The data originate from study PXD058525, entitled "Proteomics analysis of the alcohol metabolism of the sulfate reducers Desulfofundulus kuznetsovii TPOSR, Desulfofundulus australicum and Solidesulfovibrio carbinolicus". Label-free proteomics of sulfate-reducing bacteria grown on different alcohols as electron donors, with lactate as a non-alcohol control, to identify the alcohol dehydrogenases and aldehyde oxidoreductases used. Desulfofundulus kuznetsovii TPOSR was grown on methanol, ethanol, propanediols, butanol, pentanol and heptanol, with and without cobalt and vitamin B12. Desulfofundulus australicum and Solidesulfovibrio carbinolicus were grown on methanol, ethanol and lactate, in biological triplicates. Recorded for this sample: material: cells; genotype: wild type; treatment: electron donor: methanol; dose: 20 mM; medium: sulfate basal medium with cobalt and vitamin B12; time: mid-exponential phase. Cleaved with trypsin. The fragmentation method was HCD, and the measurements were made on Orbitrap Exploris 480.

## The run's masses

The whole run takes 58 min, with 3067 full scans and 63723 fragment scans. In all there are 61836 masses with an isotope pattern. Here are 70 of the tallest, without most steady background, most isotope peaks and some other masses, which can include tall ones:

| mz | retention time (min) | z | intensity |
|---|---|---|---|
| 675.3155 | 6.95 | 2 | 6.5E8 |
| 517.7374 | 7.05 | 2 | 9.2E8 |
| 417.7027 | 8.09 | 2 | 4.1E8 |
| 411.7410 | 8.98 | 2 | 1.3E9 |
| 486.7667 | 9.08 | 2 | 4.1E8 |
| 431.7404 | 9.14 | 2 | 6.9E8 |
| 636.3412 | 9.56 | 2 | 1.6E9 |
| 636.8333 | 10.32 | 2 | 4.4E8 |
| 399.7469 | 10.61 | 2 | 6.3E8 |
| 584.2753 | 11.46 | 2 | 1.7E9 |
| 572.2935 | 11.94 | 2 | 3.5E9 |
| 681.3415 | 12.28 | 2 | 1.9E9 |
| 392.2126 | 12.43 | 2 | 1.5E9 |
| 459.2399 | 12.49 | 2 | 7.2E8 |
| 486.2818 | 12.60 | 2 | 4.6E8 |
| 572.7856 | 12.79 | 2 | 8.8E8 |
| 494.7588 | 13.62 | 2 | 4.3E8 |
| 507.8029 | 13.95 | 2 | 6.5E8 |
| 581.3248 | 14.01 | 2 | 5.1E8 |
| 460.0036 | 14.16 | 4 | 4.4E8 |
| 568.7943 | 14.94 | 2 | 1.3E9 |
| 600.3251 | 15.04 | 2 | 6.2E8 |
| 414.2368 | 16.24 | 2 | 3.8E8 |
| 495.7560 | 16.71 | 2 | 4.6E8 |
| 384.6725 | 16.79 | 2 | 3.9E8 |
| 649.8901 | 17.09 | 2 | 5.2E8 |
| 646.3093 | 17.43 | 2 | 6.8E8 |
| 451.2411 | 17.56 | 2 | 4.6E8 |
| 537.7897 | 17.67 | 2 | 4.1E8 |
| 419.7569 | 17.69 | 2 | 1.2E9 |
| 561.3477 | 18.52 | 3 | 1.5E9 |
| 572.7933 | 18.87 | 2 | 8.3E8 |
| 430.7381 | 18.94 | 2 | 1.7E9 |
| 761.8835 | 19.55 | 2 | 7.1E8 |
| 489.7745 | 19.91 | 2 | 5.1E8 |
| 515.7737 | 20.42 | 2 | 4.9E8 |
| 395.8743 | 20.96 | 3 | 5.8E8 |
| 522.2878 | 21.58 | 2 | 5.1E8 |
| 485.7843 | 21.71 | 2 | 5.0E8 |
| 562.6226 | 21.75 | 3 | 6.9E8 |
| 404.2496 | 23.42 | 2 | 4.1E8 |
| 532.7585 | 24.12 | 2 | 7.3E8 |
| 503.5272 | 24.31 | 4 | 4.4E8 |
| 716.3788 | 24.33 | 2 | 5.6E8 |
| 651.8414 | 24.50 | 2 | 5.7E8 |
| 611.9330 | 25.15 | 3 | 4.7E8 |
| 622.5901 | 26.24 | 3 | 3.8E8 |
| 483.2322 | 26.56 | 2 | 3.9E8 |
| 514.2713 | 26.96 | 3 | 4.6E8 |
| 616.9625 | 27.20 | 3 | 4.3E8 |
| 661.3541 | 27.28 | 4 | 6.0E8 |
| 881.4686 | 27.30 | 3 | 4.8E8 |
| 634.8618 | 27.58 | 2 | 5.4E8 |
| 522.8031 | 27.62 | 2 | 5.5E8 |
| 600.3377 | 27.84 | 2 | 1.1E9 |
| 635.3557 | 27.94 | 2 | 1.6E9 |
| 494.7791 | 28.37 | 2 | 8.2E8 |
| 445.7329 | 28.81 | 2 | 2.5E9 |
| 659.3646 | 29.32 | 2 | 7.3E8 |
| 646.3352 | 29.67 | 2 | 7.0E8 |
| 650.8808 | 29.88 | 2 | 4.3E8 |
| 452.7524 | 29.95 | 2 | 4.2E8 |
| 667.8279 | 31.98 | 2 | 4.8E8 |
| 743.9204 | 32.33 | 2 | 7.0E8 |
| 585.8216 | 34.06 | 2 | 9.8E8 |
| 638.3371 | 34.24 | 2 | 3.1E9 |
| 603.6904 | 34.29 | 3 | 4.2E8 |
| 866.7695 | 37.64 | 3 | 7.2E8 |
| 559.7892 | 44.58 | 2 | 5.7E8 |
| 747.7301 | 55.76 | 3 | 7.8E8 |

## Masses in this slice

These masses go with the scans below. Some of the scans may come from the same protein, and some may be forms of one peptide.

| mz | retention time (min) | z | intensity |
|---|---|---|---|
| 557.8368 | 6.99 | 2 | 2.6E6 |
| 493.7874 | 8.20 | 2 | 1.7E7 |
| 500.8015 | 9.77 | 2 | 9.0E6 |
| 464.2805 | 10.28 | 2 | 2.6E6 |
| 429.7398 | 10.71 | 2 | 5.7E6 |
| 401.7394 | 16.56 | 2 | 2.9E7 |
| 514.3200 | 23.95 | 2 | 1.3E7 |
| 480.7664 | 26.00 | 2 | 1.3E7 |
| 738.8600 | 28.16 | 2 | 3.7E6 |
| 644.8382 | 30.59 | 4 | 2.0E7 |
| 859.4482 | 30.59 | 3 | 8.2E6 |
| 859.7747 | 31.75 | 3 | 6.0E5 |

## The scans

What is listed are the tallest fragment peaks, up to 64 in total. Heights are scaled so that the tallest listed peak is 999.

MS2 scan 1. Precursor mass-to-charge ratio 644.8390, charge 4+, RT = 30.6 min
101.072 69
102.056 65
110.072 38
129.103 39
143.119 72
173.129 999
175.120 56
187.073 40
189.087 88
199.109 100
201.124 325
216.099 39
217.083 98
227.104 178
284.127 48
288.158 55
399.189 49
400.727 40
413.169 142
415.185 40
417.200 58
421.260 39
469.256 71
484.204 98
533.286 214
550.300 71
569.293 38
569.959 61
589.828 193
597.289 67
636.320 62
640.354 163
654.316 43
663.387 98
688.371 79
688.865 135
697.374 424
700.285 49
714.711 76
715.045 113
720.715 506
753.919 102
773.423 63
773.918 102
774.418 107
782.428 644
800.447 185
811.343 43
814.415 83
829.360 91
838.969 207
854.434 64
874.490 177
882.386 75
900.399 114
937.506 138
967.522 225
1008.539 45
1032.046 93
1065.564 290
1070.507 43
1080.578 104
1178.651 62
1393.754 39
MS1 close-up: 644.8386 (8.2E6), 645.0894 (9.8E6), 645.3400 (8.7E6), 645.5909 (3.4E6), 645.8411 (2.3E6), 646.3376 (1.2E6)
ID: TVSEPEGEALGINTIGAHHLEVFR (high, 99%)
Matched peaks:
101.072 69 ?
102.056 65 imm(E)
110.072 38 imm(H)
129.103 39 ?
143.119 72 ?
173.129 999 a2
175.120 56 y1
187.073 40 internal-EG
189.087 88 internal-SE-CO
199.109 100 internal-EP-CO
201.124 325 b2
216.099 39 internal-NT
217.083 98 internal-SE
227.104 178 internal-EP
284.127 48 internal-PEG
288.158 55 b3
399.189 49 b4-H2O
400.727 40 y6(2+)
413.169 142 internal-EPEG
415.185 40 ?
417.200 58 b4
421.260 39 y3
469.256 71 y7(2+)
484.204 98 internal-PEGEA
533.286 214 y9(2+)
550.300 71 y4
569.293 38 ?
569.959 61 ?
589.828 193 y10(2+)
597.289 67 internal-PEGEAL
636.320 62 ?
640.354 163 y11(2+)
654.316 43 ?
663.387 98 y5
688.371 79 y19(3+)
688.865 135 y12-NH3(2+)
697.374 424 y12(2+)
700.285 49 ?
714.711 76 ?
715.045 113 ?
720.715 506 y20(3+)
753.919 102 y13(2+)
773.423 63 y14-H2O(2+)
773.918 102 y14-NH3(2+)
774.418 107 y14-NH3(2+) M+1
782.428 644 y14(2+)
800.447 185 y6
811.343 43 ?
814.415 83 ?
829.360 91 b8
838.969 207 y15(2+)
854.434 64 ?
874.490 177 y16(2+)
882.386 75 b9-H2O
900.399 114 b9
937.506 138 y7
967.522 225 y18(2+)
1008.539 45 y8
1032.046 93 y19(2+)
1065.564 290 y9
1070.507 43 b11
1080.578 104 y20(2+)
1178.651 62 y10
1393.754 39 y12

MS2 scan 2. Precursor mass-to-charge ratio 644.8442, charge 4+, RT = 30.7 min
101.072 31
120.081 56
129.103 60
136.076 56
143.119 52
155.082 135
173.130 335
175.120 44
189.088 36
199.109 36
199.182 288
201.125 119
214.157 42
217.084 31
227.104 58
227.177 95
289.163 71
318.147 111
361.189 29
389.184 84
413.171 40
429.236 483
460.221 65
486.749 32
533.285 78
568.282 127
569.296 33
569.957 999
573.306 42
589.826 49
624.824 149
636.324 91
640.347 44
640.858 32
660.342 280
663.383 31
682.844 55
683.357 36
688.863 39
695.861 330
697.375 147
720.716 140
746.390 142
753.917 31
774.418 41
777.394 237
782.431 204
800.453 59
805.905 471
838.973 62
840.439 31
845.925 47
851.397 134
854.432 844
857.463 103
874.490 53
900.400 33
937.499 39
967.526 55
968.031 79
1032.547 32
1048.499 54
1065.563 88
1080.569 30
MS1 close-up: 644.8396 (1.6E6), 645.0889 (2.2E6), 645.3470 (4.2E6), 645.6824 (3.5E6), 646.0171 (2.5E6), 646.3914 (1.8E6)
Same precursor as scan 1 and at about the same time. Recurring here: that scan's y12(2+), y13(2+), y14(2+), y15(2+), y16(2+), y18(2+), y20(2+) and y20(3+).
ID: TVSEPEGEALGINTIGAHHLEVFR (fairly high, 90%)
Matched peaks:
101.072 31 ?
120.081 56 imm(F)
129.103 60 ?
136.076 56 ?
143.119 52 ?
155.082 135 ?
173.130 335 a2
175.120 44 y1
189.088 36 ?
199.109 36 ?
199.182 288 ?
201.125 119 b2
214.157 42 ?
217.084 31 ?
227.104 58 ?
227.177 95 ?
289.163 71 ?
318.147 111 ?
361.189 29 ?
389.184 84 ?
413.171 40 internal-EPEG
429.236 483 ?
460.221 65 ?
486.749 32 ?
533.285 78 y9(2+)
568.282 127 ?
569.296 33 ?
569.957 999 ?
573.306 42 ?
589.826 49 y10(2+)
624.824 149 ?
636.324 91 ?
640.347 44 y11(2+)
640.858 32 ?
660.342 280 ?
663.383 31 y5
682.844 55 ?
683.357 36 ?
688.863 39 y12-NH3(2+)
695.861 330 ?
697.375 147 y12(2+)
720.716 140 y20(3+)
746.390 142 ?
753.917 31 y13(2+)
774.418 41 ?
777.394 237 ?
782.431 204 y14(2+)
800.453 59 y6
805.905 471 ?
838.973 62 y15(2+)
840.439 31 ?
845.925 47 ?
851.397 134 ?
854.432 844 ?
857.463 103 ?
874.490 53 y16(2+)
900.400 33 b9
937.499 39 y7
967.526 55 y18(2+)
968.031 79 y18(2+) M+1
1032.547 32 ?
1048.499 54 ?
1065.563 88 y9
1080.569 30 y20(2+)

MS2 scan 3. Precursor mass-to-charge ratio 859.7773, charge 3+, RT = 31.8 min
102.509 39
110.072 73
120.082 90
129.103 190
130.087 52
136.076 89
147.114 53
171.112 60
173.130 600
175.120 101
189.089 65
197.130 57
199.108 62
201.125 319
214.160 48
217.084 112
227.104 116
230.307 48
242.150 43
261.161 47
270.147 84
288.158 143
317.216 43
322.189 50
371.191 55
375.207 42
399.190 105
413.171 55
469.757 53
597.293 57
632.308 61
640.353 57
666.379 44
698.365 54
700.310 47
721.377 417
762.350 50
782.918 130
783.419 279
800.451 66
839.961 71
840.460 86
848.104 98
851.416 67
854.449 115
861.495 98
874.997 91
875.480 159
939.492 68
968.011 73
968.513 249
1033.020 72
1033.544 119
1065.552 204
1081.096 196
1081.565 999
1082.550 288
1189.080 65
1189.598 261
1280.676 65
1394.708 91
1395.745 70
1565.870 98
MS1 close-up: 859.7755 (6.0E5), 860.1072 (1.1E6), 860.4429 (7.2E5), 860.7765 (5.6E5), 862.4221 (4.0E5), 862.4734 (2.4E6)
Compared with scan 2, the neutral mass is about 0.96 Da heavier. Shared peaks include that scan's b2, y1, y6, y9 and y11(2+). Moved by the same mass, divided by the ion's charge: that scan's y14(2+) to 782.918, y18(2+) to 968.011.
ID: TVSEPEGEALGIN[Deamidated]TIGAHHLEVFR (fairly high, 85%)
Matched peaks:
102.509 39 ?
110.072 73 imm(H)
120.082 90 imm(F)
129.103 190 ?
130.087 52 ?
136.076 89 ?
147.114 53 ?
171.112 60 ?
173.130 600 a2
175.120 101 y1
189.089 65 ?
197.130 57 ?
199.108 62 ?
201.125 319 b2
214.160 48 ?
217.084 112 ?
227.104 116 ?
230.307 48 ?
242.150 43 internal-ALG
261.161 47 ?
270.147 84 b3-H2O
288.158 143 b3
317.216 43 ?
322.189 50 y2
371.191 55 internal-GEAL
375.207 42 ?
399.190 105 b4-H2O
413.171 55 internal-EPEG
469.757 53 ?
597.293 57 internal-PEGEAL
632.308 61 ?
640.353 57 y11(2+)
666.379 44 ?
698.365 54 ?
700.310 47 b7
721.377 417 ?
762.350 50 ?
782.918 130 y14(2+)
783.419 279 y6-NH3
800.451 66 y6
839.961 71 ?
840.460 86 ?
848.104 98 ?
851.416 67 ?
854.449 115 ?
861.495 98 ?
874.997 91 ?
875.480 159 ?
939.492 68 y17(2+)
968.011 73 y18(2+)
968.513 249 ?
1033.020 72 ?
1033.544 119 ?
1065.552 204 y9
1081.096 196 ?
1081.565 999 ?
1082.550 288 ?
1189.080 65 y22(2+)
1189.598 261 ?
1280.676 65 ?
1394.708 91 y12
1395.745 70 ?
1565.870 98 ?

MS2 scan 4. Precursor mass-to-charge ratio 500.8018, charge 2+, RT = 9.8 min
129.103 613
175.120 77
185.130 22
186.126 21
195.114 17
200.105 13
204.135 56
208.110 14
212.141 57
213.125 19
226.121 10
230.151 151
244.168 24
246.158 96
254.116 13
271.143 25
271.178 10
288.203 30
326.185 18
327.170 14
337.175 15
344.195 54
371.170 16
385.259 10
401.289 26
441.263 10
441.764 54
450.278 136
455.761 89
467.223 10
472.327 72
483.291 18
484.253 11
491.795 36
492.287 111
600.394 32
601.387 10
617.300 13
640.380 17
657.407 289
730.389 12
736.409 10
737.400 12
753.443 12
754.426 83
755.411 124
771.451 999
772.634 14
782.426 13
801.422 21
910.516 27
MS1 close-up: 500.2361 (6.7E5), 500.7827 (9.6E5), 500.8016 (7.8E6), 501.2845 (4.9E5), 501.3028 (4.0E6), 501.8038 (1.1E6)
ID: TKNGQAILR (high, 99%)
Matched peaks:
129.103 613 ?
175.120 77 y1
185.130 22 internal-AI
186.126 21 ?
195.114 17 ?
200.105 13 internal-QA
204.135 56 ?
208.110 14 ?
212.141 57 b2-H2O
213.125 19 b2-NH3
226.121 10 ?
230.151 151 b2
244.168 24 ?
246.158 96 ?
254.116 13 ?
271.143 25 ?
271.178 10 y2-NH3
288.203 30 y2
326.185 18 b3-H2O
327.170 14 b3-NH3
337.175 15 ?
344.195 54 b3
371.170 16 internal-NGQA
385.259 10 ?
401.289 26 y3
441.263 10 ?
441.764 54 y8-NH3(2+)
450.278 136 y8(2+)
455.761 89 ?
467.223 10 ?
472.327 72 y4
483.291 18 ?
484.253 11 ?
491.795 36 parent-H2O(2+)
492.287 111 parent-NH3(2+)
600.394 32 ?
601.387 10 ?
617.300 13 ?
640.380 17 y6-NH3
657.407 289 y6
730.389 12 ?
736.409 10 ?
737.400 12 ?
753.443 12 ?
754.426 83 y7-NH3
755.411 124 ?
771.451 999 y7
772.634 14 ?
782.426 13 ?
801.422 21 ?
910.516 27 ?

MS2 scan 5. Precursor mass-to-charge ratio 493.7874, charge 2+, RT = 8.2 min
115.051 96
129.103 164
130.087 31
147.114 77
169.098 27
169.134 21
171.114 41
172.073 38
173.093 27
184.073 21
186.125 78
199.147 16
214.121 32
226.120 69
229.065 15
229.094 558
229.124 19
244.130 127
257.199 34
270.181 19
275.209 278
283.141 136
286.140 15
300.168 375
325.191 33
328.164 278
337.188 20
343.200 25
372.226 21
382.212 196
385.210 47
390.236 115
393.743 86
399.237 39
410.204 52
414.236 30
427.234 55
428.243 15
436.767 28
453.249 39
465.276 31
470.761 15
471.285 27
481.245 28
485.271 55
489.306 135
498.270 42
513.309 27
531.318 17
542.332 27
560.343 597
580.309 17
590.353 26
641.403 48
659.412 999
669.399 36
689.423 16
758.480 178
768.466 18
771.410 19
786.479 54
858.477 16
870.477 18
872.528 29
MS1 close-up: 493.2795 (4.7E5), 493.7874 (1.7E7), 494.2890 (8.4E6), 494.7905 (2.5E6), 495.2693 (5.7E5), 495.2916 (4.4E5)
ID: GGNVVAVDKK (high, 99%)
Matched peaks:
115.051 96 b2
129.103 164 y1-H2O
130.087 31 y1-NH3
147.114 77 y1
169.098 27 ?
169.134 21 ?
171.114 41 internal-VA
172.073 38 internal-GN
173.093 27 ?
184.073 21 ?
186.125 78 internal-NV-CO
199.147 16 internal-VV
214.121 32 internal-NV
226.120 69 ?
229.065 15 ?
229.094 558 b3
229.124 19 ?
244.130 127 internal-DK
257.199 34 y2-H2O
270.181 19 internal-VVA
275.209 278 y2
283.141 136 ?
286.140 15 internal-AVD
300.168 375 a4
325.191 33 ?
328.164 278 b4
337.188 20 ?
343.200 25 internal-VDK
372.226 21 y3-H2O
382.212 196 ?
385.210 47 internal-VAVD
390.236 115 y3
393.743 86 ?
399.237 39 a5
410.204 52 b5-NH3
414.236 30 internal-AVDK
427.234 55 b5
428.243 15 ?
436.767 28 y8(2+)
453.249 39 ?
465.276 31 y9(2+)
470.761 15 ?
471.285 27 ?
481.245 28 b6-NH3
485.271 55 parent-NH3(2+)
489.306 135 y4
498.270 42 b6
513.309 27 ?
531.318 17 ?
542.332 27 y5-H2O
560.343 597 y5
580.309 17 b7-NH3
590.353 26 ?
641.403 48 y6-H2O
659.412 999 y6
669.399 36 ?
689.423 16 ?
758.480 178 y7
768.466 18 ?
771.410 19 ?
786.479 54 ?
858.477 16 ?
870.477 18 ?
872.528 29 y8

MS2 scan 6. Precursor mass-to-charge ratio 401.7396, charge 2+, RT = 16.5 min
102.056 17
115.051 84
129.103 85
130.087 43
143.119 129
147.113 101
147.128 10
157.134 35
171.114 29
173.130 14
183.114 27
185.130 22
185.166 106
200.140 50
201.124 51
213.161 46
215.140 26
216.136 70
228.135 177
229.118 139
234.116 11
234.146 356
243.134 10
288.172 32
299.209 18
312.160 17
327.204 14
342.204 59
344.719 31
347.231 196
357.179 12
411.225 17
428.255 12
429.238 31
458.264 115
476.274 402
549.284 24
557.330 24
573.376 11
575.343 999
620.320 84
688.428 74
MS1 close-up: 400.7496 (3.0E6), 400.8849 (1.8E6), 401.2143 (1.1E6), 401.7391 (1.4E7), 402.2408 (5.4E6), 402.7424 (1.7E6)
ID: GGIVEISK (high, 99%)
Matched peaks:
102.056 17 imm(E)
115.051 84 b2
129.103 85 y1-H2O
130.087 43 y1-NH3
143.119 129 internal-GI-CO
147.113 101 y1
147.128 10 ?
157.134 35 ?
171.114 29 internal-GI
173.130 14 internal-IS-CO
183.114 27 internal-IS-H2O
185.130 22 ?
185.166 106 internal-IV-CO
200.140 50 a3
201.124 51 internal-IS
213.161 46 internal-IV
215.140 26 internal-EI-CO
216.136 70 y2-H2O
228.135 177 b3
229.118 139 internal-VE
234.116 11 ?
234.146 356 y2
243.134 10 internal-EI
288.172 32 y5(2+)
299.209 18 a4
312.160 17 ?
327.204 14 b4
342.204 59 internal-IVE
344.719 31 y6(2+)
347.231 196 y3
357.179 12 ?
411.225 17 ?
428.255 12 ?
429.238 31 internal-VEIS
458.264 115 y4-H2O
476.274 402 y4
549.284 24 ?
557.330 24 y5-H2O
573.376 11 ?
575.343 999 y5
620.320 84 ?
688.428 74 y6

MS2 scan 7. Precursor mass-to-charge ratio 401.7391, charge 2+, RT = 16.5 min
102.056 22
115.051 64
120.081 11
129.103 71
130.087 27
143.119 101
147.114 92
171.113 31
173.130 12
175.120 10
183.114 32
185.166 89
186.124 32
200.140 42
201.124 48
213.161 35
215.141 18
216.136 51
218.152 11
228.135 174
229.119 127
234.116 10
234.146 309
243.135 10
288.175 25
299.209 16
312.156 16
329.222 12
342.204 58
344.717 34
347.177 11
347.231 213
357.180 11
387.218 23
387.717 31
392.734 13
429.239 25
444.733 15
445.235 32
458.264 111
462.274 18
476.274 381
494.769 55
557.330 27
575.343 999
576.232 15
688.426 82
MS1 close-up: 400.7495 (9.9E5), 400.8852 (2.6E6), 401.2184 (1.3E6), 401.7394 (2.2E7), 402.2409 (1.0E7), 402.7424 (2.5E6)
The same precursor as scan 6 and at about the same time. Recurring here: that scan's y1, y2, y3, y4, y5, y5(2+), y6 and y6(2+).
ID: GGIVEISK (high, 99%)
Matched peaks:
102.056 22 imm(E)
115.051 64 b2
120.081 11 ?
129.103 71 y1-H2O
130.087 27 y1-NH3
143.119 101 internal-GI-CO
147.114 92 y1
171.113 31 internal-GI
173.130 12 internal-IS-CO
175.120 10 ?
183.114 32 internal-IS-H2O
185.166 89 internal-IV-CO
186.124 32 ?
200.140 42 a3
201.124 48 internal-IS
213.161 35 internal-IV
215.141 18 internal-EI-CO
216.136 51 y2-H2O
218.152 11 ?
228.135 174 b3
229.119 127 internal-VE
234.116 10 ?
234.146 309 y2
243.135 10 internal-EI
288.175 25 y5(2+)
299.209 16 ?
312.156 16 ?
329.222 12 y3-H2O
342.204 58 internal-IVE
344.717 34 y6(2+)
347.177 11 ?
347.231 213 y3
357.180 11 ?
387.218 23 ?
387.717 31 ?
392.734 13 parent-H2O(2+)
429.239 25 internal-VEIS
444.733 15 ?
445.235 32 ?
458.264 111 y4-H2O
462.274 18 ?
476.274 381 y4
494.769 55 ?
557.330 27 y5-H2O
575.343 999 y5
576.232 15 ?
688.426 82 y6

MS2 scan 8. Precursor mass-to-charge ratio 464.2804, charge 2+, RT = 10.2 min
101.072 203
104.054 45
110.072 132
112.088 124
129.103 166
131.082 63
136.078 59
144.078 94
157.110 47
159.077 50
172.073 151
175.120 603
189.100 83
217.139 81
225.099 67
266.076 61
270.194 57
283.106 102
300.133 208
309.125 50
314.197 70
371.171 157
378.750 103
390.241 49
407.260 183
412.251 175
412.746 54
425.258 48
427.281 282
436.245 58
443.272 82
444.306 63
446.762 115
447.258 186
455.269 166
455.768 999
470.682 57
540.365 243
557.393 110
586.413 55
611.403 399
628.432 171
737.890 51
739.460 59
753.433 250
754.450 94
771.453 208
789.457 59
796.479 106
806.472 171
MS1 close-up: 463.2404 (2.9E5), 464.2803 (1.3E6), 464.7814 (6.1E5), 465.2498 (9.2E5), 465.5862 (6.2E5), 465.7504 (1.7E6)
ID: NGQAILRR (high, 99%)
Matched peaks:
101.072 203 imm(Q)
104.054 45 ?
110.072 132 ?
112.088 124 imm(R-NH3)
129.103 166 ?
131.082 63 ?
136.078 59 ?
144.078 94 a2
157.110 47 y1-H2O
159.077 50 ?
172.073 151 b2
175.120 603 y1
189.100 83 ?
217.139 81 ?
225.099 67 ?
266.076 61 ?
270.194 57 internal-LR
283.106 102 b3-NH3
300.133 208 b3
309.125 50 ?
314.197 70 y2-NH3
371.171 157 b4
378.750 103 y6(2+)
390.241 49 ?
407.260 183 y7(2+)
412.251 175 ?
412.746 54 ?
425.258 48 ?
427.281 282 y3-NH3
436.245 58 ?
443.272 82 ?
444.306 63 y3
446.762 115 ?
447.258 186 ?
455.269 166 parent-H2O(2+)
455.768 999 parent-NH3(2+)
470.682 57 ?
540.365 243 y4-NH3
557.393 110 y4
586.413 55 ?
611.403 399 y5-NH3
628.432 171 y5
737.890 51 ?
739.460 59 y6-NH3
753.433 250 b7
754.450 94 ?
771.453 208 ?
789.457 59 ?
796.479 106 y7-NH3
806.472 171 ?

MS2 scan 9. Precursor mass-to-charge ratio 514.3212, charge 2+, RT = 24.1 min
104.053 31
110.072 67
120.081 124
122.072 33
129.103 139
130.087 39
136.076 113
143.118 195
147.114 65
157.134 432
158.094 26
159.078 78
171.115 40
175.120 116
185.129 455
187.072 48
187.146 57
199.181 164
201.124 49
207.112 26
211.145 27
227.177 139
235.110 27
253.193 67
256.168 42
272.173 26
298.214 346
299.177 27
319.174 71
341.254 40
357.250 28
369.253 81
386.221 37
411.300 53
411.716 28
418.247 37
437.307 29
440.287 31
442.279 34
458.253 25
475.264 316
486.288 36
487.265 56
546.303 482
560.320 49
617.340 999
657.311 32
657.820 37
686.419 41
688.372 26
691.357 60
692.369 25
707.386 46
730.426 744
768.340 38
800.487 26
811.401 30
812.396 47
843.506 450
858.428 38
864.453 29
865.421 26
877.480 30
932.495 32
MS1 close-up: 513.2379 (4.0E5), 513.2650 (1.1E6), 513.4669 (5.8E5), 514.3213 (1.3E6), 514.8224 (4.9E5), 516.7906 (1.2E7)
ID: AIILAAGVGSR (high, 99%)
Matched peaks:
104.053 31 ?
110.072 67 ?
120.081 124 ?
122.072 33 ?
129.103 139 ?
130.087 39 ?
136.076 113 ?
143.118 195 ?
147.114 65 ?
157.134 432 a2
158.094 26 y1-NH3
159.078 78 ?
171.115 40 ?
175.120 116 y1
185.129 455 b2
187.072 48 ?
187.146 57 ?
199.181 164 internal-II-CO
201.124 49 ?
207.112 26 ?
211.145 27 ?
227.177 139 internal-II
235.110 27 ?
253.193 67 ?
256.168 42 internal-LAA
272.173 26 ?
298.214 346 b3
299.177 27 ?
319.174 71 y3
341.254 40 ?
357.250 28 ?
369.253 81 internal-ILAA
386.221 37 ?
411.300 53 b4
411.716 28 ?
418.247 37 y4
437.307 29 ?
440.287 31 ?
442.279 34 ?
458.253 25 ?
475.264 316 y5
486.288 36 ?
487.265 56 ?
546.303 482 y6
560.320 49 ?
617.340 999 y7
657.311 32 ?
657.820 37 ?
686.419 41 ?
688.372 26 ?
691.357 60 ?
692.369 25 ?
707.386 46 ?
730.426 744 y8
768.340 38 ?
800.487 26 ?
811.401 30 ?
812.396 47 ?
843.506 450 y9
858.428 38 ?
864.453 29 ?
865.421 26 ?
877.480 30 ?
932.495 32 ?

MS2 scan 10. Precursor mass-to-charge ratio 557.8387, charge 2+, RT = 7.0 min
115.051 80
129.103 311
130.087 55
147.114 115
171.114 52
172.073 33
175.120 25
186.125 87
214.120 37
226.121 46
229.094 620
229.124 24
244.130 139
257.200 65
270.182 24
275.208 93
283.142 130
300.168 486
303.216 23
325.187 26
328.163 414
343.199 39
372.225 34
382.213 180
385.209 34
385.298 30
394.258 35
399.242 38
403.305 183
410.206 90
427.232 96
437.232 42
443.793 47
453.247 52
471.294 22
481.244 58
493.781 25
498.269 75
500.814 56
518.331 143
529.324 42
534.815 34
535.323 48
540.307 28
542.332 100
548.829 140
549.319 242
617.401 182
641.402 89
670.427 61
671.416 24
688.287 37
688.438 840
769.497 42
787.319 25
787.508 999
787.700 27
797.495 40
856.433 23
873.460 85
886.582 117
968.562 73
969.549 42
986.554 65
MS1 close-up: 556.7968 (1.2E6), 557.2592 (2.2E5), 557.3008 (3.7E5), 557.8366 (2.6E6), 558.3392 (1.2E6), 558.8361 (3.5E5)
Relative to scan 5, this peptide measures about 128.10 Da heavier. Recurring here: scan 5's b2, b3, b4, b5, b6, y1 and y2. Shifted by that mass: that scan's y3 to 518.331 (y4 here), y4 to 617.401 (y5 here), y5 to 688.438 (y6 here), y6 to 787.508 (y7 here), y7 to 886.582 (y8 here).
ID: GGNVVAVDKKK (high, 99%)
Matched peaks:
115.051 80 b2
129.103 311 y1-H2O
130.087 55 y1-NH3
147.114 115 y1
171.114 52 internal-VA
172.073 33 internal-GN
175.120 25 ?
186.125 87 internal-NV-CO
214.120 37 internal-NV
226.121 46 ?
229.094 620 b3
229.124 24 ?
244.130 139 internal-DK
257.200 65 y2-H2O
270.182 24 internal-VVA
275.208 93 y2
283.142 130 ?
300.168 486 a4
303.216 23 ?
325.187 26 ?
328.163 414 b4
343.199 39 internal-VDK
372.225 34 internal-DKK
382.213 180 ?
385.209 34 internal-VAVD
385.298 30 ?
394.258 35 y7(2+)
399.242 38 ?
403.305 183 y3
410.206 90 b5-NH3
427.232 96 b5
437.232 42 ?
443.793 47 y8(2+)
453.247 52 ?
471.294 22 internal-VDKK
481.244 58 b6-NH3
493.781 25 ?
498.269 75 b6
500.814 56 y9(2+)
518.331 143 y4
529.324 42 y10(2+)
534.815 34 ?
535.323 48 ?
540.307 28 ?
542.332 100 ?
548.829 140 parent-H2O(2+)
549.319 242 parent-NH3(2+)
617.401 182 y5
641.402 89 ?
670.427 61 y6-H2O
671.416 24 y6-NH3
688.287 37 ?
688.438 840 y6
769.497 42 y7-H2O
787.319 25 ?
787.508 999 y7
787.700 27 ?
797.495 40 ?
856.433 23 ?
873.460 85 ?
886.582 117 y8
968.562 73 b10
969.549 42 ?
986.554 65 ?

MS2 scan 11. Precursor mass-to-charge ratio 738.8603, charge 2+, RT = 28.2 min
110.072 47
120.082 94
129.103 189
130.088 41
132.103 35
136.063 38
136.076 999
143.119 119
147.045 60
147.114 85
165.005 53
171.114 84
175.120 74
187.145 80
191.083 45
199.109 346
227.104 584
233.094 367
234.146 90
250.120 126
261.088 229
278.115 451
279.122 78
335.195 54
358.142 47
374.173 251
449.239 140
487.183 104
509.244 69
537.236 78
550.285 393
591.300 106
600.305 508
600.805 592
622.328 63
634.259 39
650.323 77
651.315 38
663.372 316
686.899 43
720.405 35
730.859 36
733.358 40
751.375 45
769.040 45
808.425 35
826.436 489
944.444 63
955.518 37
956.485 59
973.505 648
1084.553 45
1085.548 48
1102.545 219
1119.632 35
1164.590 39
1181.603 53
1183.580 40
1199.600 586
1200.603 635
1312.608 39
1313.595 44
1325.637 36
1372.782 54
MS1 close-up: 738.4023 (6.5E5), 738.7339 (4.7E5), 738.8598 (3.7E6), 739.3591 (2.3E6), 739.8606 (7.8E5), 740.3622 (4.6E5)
ID: YNPEFYLTNTSK (high, 99%)
Matched peaks:
110.072 47 ?
120.082 94 imm(F)
129.103 189 y1-H2O
130.088 41 y1-NH3
132.103 35 ?
136.063 38 ?
136.076 999 imm(Y)
143.119 119 ?
147.045 60 ?
147.114 85 y1
165.005 53 ?
171.114 84 ?
175.120 74 ?
187.145 80 ?
191.083 45 ?
199.109 346 internal-PE-CO
227.104 584 internal-PE
233.094 367 ?
234.146 90 y2
250.120 126 a2
261.088 229 b2-NH3
278.115 451 b2
279.122 78 ?
335.195 54 y3
358.142 47 b3-NH3
374.173 251 internal-PEF
449.239 140 y4
487.183 104 b4-NH3
509.244 69 ?
537.236 78 internal-PEFY
550.285 393 y5
591.300 106 y10-H2O(2+)
600.305 508 y10(2+)
600.805 592 y10(2+) M+1
622.328 63 ?
634.259 39 b5-NH3
650.323 77 internal-PEFYL
651.315 38 ?
663.372 316 y6
686.899 43 ?
720.405 35 ?
730.859 36 ?
733.358 40 ?
751.375 45 internal-PEFYLT
769.040 45 ?
808.425 35 y7-H2O
826.436 489 y7
944.444 63 ?
955.518 37 ?
956.485 59 y8-NH3
973.505 648 y8
1084.553 45 ?
1085.548 48 ?
1102.545 219 y9
1119.632 35 ?
1164.590 39 ?
1181.603 53 ?
1183.580 40 ?
1199.600 586 y10
1200.603 635 y10 M+1
1312.608 39 ?
1313.595 44 ?
1325.637 36 ?
1372.782 54 ?

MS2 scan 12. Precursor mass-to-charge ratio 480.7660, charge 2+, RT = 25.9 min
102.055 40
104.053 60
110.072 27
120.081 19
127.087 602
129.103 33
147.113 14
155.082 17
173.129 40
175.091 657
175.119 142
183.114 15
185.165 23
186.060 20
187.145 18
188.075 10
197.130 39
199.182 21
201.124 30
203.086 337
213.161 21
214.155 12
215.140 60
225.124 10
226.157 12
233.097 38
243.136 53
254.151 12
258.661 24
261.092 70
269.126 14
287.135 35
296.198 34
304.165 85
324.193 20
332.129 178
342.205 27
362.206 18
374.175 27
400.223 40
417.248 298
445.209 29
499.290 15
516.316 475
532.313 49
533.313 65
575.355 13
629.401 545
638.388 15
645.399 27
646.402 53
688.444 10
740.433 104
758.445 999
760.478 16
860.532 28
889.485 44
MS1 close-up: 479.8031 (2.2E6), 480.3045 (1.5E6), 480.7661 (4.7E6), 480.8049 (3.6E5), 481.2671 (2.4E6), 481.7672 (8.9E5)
ID: AMELVIER (high, 99%)
Matched peaks:
102.055 40 imm(E)
104.053 60 imm(M)
110.072 27 ?
120.081 19 ?
127.087 602 ?
129.103 33 ?
147.113 14 ?
155.082 17 ?
173.129 40 ?
175.091 657 a2
175.119 142 y1
183.114 15 ?
185.165 23 internal-LV-CO
186.060 20 ?
187.145 18 ?
188.075 10 ?
197.130 39 ?
199.182 21 ?
201.124 30 ?
203.086 337 b2
213.161 21 internal-LV
214.155 12 ?
215.140 60 internal-EL-CO
225.124 10 internal-EL-H2O
226.157 12 ?
233.097 38 internal-ME-CO
243.136 53 internal-EL
254.151 12 ?
258.661 24 y4(2+)
261.092 70 internal-ME
269.126 14 ?
287.135 35 y2-NH3
296.198 34 ?
304.165 85 y2
324.193 20 internal-ELV-H2O
332.129 178 b3
342.205 27 internal-ELV
362.206 18 ?
374.175 27 internal-MEL
400.223 40 y3-NH3
417.248 298 y3
445.209 29 b4
499.290 15 y4-NH3
516.316 475 y4
532.313 49 ?
533.313 65 ?
575.355 13 ?
629.401 545 y5
638.388 15 ?
645.399 27 ?
646.402 53 ?
688.444 10 ?
740.433 104 y6-H2O
758.445 999 y6
760.478 16 ?
860.532 28 ?
889.485 44 y7

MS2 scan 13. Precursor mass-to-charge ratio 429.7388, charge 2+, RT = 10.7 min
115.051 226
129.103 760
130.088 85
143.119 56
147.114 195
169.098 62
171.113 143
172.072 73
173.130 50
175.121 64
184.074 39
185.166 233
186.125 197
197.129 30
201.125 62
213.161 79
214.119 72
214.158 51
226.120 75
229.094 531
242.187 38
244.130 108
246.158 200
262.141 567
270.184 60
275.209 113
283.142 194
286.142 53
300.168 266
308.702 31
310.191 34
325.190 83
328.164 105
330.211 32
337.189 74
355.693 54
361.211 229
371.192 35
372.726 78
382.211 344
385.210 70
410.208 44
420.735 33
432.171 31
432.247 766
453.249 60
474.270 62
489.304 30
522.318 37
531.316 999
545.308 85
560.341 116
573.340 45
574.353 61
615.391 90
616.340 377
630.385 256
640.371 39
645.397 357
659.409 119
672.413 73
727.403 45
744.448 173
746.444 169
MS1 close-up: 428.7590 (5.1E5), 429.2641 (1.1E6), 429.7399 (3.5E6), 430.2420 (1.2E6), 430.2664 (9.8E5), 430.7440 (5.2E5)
Relative to scan 5, the neutral mass is about 128.10 Da lighter. Shared peaks include scan 5's b2, b3, b4 and y1. Moved by the same mass: scan 5's y3 to 262.141 (y2 here), y4 to 361.211 (y3 here), y5 to 432.247 (y4 here), y6 to 531.316 (y5 here), y7 to 630.385 (y6 here).
ID: GGNVVAVDK (high, 99%)
Matched peaks:
115.051 226 b2
129.103 760 y1-H2O
130.088 85 y1-NH3
143.119 56 internal-VA-CO
147.114 195 y1
169.098 62 ?
171.113 143 internal-VA
172.072 73 internal-GN
173.130 50 ?
175.121 64 ?
184.074 39 ?
185.166 233 ?
186.125 197 internal-NV-CO
197.129 30 ?
201.125 62 ?
213.161 79 ?
214.119 72 internal-NV
214.158 51 ?
226.120 75 ?
229.094 531 b3
242.187 38 ?
244.130 108 y2-H2O
246.158 200 ?
262.141 567 y2
270.184 60 internal-VVA
275.209 113 ?
283.142 194 ?
286.142 53 internal-AVD
300.168 266 a4
308.702 31 ?
310.191 34 ?
325.190 83 ?
328.164 105 b4
330.211 32 ?
337.189 74 ?
355.693 54 ?
361.211 229 y3
371.192 35 ?
372.726 78 ?
382.211 344 ?
385.210 70 internal-VAVD
410.208 44 b5-NH3
420.735 33 parent-H2O(2+)
432.171 31 ?
432.247 766 y4
453.249 60 ?
474.270 62 ?
489.304 30 ?
522.318 37 ?
531.316 999 y5
545.308 85 ?
560.341 116 ?
573.340 45 ?
574.353 61 ?
615.391 90 ?
616.340 377 ?
630.385 256 y6
640.371 39 ?
645.397 357 ?
659.409 119 ?
672.413 73 ?
727.403 45 y7-NH3
744.448 173 ?
746.444 169 ?

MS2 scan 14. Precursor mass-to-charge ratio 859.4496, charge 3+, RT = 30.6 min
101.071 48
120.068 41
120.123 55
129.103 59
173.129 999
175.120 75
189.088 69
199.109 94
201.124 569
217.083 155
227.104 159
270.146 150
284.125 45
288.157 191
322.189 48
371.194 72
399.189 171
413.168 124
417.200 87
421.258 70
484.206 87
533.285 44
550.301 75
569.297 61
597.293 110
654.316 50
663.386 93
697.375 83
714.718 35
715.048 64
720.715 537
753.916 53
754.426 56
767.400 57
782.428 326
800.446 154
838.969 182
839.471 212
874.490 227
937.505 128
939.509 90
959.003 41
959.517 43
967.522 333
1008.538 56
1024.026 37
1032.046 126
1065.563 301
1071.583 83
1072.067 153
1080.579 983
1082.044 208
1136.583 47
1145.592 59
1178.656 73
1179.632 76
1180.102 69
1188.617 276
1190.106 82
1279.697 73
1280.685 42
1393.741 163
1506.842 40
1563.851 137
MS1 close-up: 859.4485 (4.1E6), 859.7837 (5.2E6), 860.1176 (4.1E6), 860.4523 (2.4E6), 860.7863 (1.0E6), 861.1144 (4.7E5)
Same neutral mass as scan 1, in a different charge state and at about the same time. The peaks in common include that scan's y12(2+), y13(2+), y14(2+), y15(2+), y16(2+), y18(2+), y19(2+) and y20(2+).
ID: TVSEPEGEALGINTIGAHHLEVFR (high, 99%)
Matched peaks:
101.071 48 ?
120.068 41 ?
120.123 55 ?
129.103 59 ?
173.129 999 a2
175.120 75 y1
189.088 69 internal-SE-CO
199.109 94 internal-EP-CO
201.124 569 b2
217.083 155 internal-SE
227.104 159 internal-EP
270.146 150 b3-H2O
284.125 45 internal-PEG
288.157 191 b3
322.189 48 y2
371.194 72 internal-GEAL
399.189 171 b4-H2O
413.168 124 internal-EPEG
417.200 87 b4
421.258 70 y3
484.206 87 internal-PEGEA
533.285 44 y9(2+)
550.301 75 y4
569.297 61 ?
597.293 110 internal-PEGEAL
654.316 50 ?
663.386 93 y5
697.375 83 y12(2+)
714.718 35 ?
715.048 64 ?
720.715 537 ?
753.916 53 y13(2+)
754.426 56 ?
767.400 57 ?
782.428 326 y14(2+)
800.446 154 y6
838.969 182 y15(2+)
839.471 212 y15(2+) M+1
874.490 227 y16(2+)
937.505 128 y7
939.509 90 ?
959.003 41 y18-NH3(2+)
959.517 43 ?
967.522 333 y18(2+)
1008.538 56 y8
1024.026 37 ?
1032.046 126 y19(2+)
1065.563 301 y9
1071.583 83 ?
1072.067 153 ?
1080.579 983 y20(2+)
1082.044 208 ?
1136.583 47 y21-NH3(2+)
1145.592 59 ?
1178.656 73 y10
1179.632 76 ?
1180.102 69 y22-NH3(2+)
1188.617 276 y22(2+)
1190.106 82 ?
1279.697 73 y11
1280.685 42 ?
1393.741 163 y12
1506.842 40 ?
1563.851 137 y14

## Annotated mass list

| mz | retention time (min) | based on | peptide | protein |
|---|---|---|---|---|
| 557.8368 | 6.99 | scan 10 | GGNVVAVDKKK | UDP-N-acetylglucosamine pyrophosphorylase (A0A4P6HQQ7) |
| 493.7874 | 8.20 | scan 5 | GGNVVAVDKK | UDP-N-acetylglucosamine pyrophosphorylase (A0A4P6HQQ7) |
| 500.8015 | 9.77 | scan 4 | TKNGQAILR | rpmH |
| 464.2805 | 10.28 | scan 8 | NGQAILRR | rpmH |
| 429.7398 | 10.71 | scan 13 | GGNVVAVDK | UDP-N-acetylglucosamine pyrophosphorylase (A0A4P6HQQ7) |
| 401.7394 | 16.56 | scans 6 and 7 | GGIVEISK | UDP-N-acetylglucosamine pyrophosphorylase (A0A4P6HQQ7) |
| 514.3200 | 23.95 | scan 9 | AIILAAGVGSR | UDP-N-acetylglucosamine pyrophosphorylase (A0A4P6HQQ7) |
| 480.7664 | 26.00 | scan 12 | AMELVIER | UDP-N-acetylglucosamine pyrophosphorylase (A0A4P6HQQ7) |
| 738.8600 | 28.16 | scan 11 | YNPEFYLTNTSK | UDP-N-acetylglucosamine pyrophosphorylase (A0A4P6HQQ7) |
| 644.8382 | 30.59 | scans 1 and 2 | TVSEPEGEALGINTIGAHHLEVFR | UDP-N-acetylglucosamine pyrophosphorylase (A0A4P6HQQ7) |
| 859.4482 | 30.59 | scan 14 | TVSEPEGEALGINTIGAHHLEVFR | UDP-N-acetylglucosamine pyrophosphorylase (A0A4P6HQQ7) |
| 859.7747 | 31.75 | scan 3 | TVSEPEGEALGIN[Deamidated]TIGAHHLEVFR | UDP-N-acetylglucosamine pyrophosphorylase (A0A4P6HQQ7) |

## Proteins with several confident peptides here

- Scans 1, 2, 3, 5, 6, 7, 9, 10, 11, 12, 13 and 14: 8 peptides of UDP-N-acetylglucosamine pyrophosphorylase (C3Y92_20495, A0A4P6HQQ7, Solidesulfovibrio carbinolicus). These scans cover residues 3-13, 69-80, 115-125, 139-170 and 185-192 of its 224 residues.
- Scans 4 and 8: 2 peptides of Large ribosomal subunit protein bL34 (rpmH, A0A4P6HLN0, Solidesulfovibrio carbinolicus). These scans cover residues 25-34 of its 45 residues.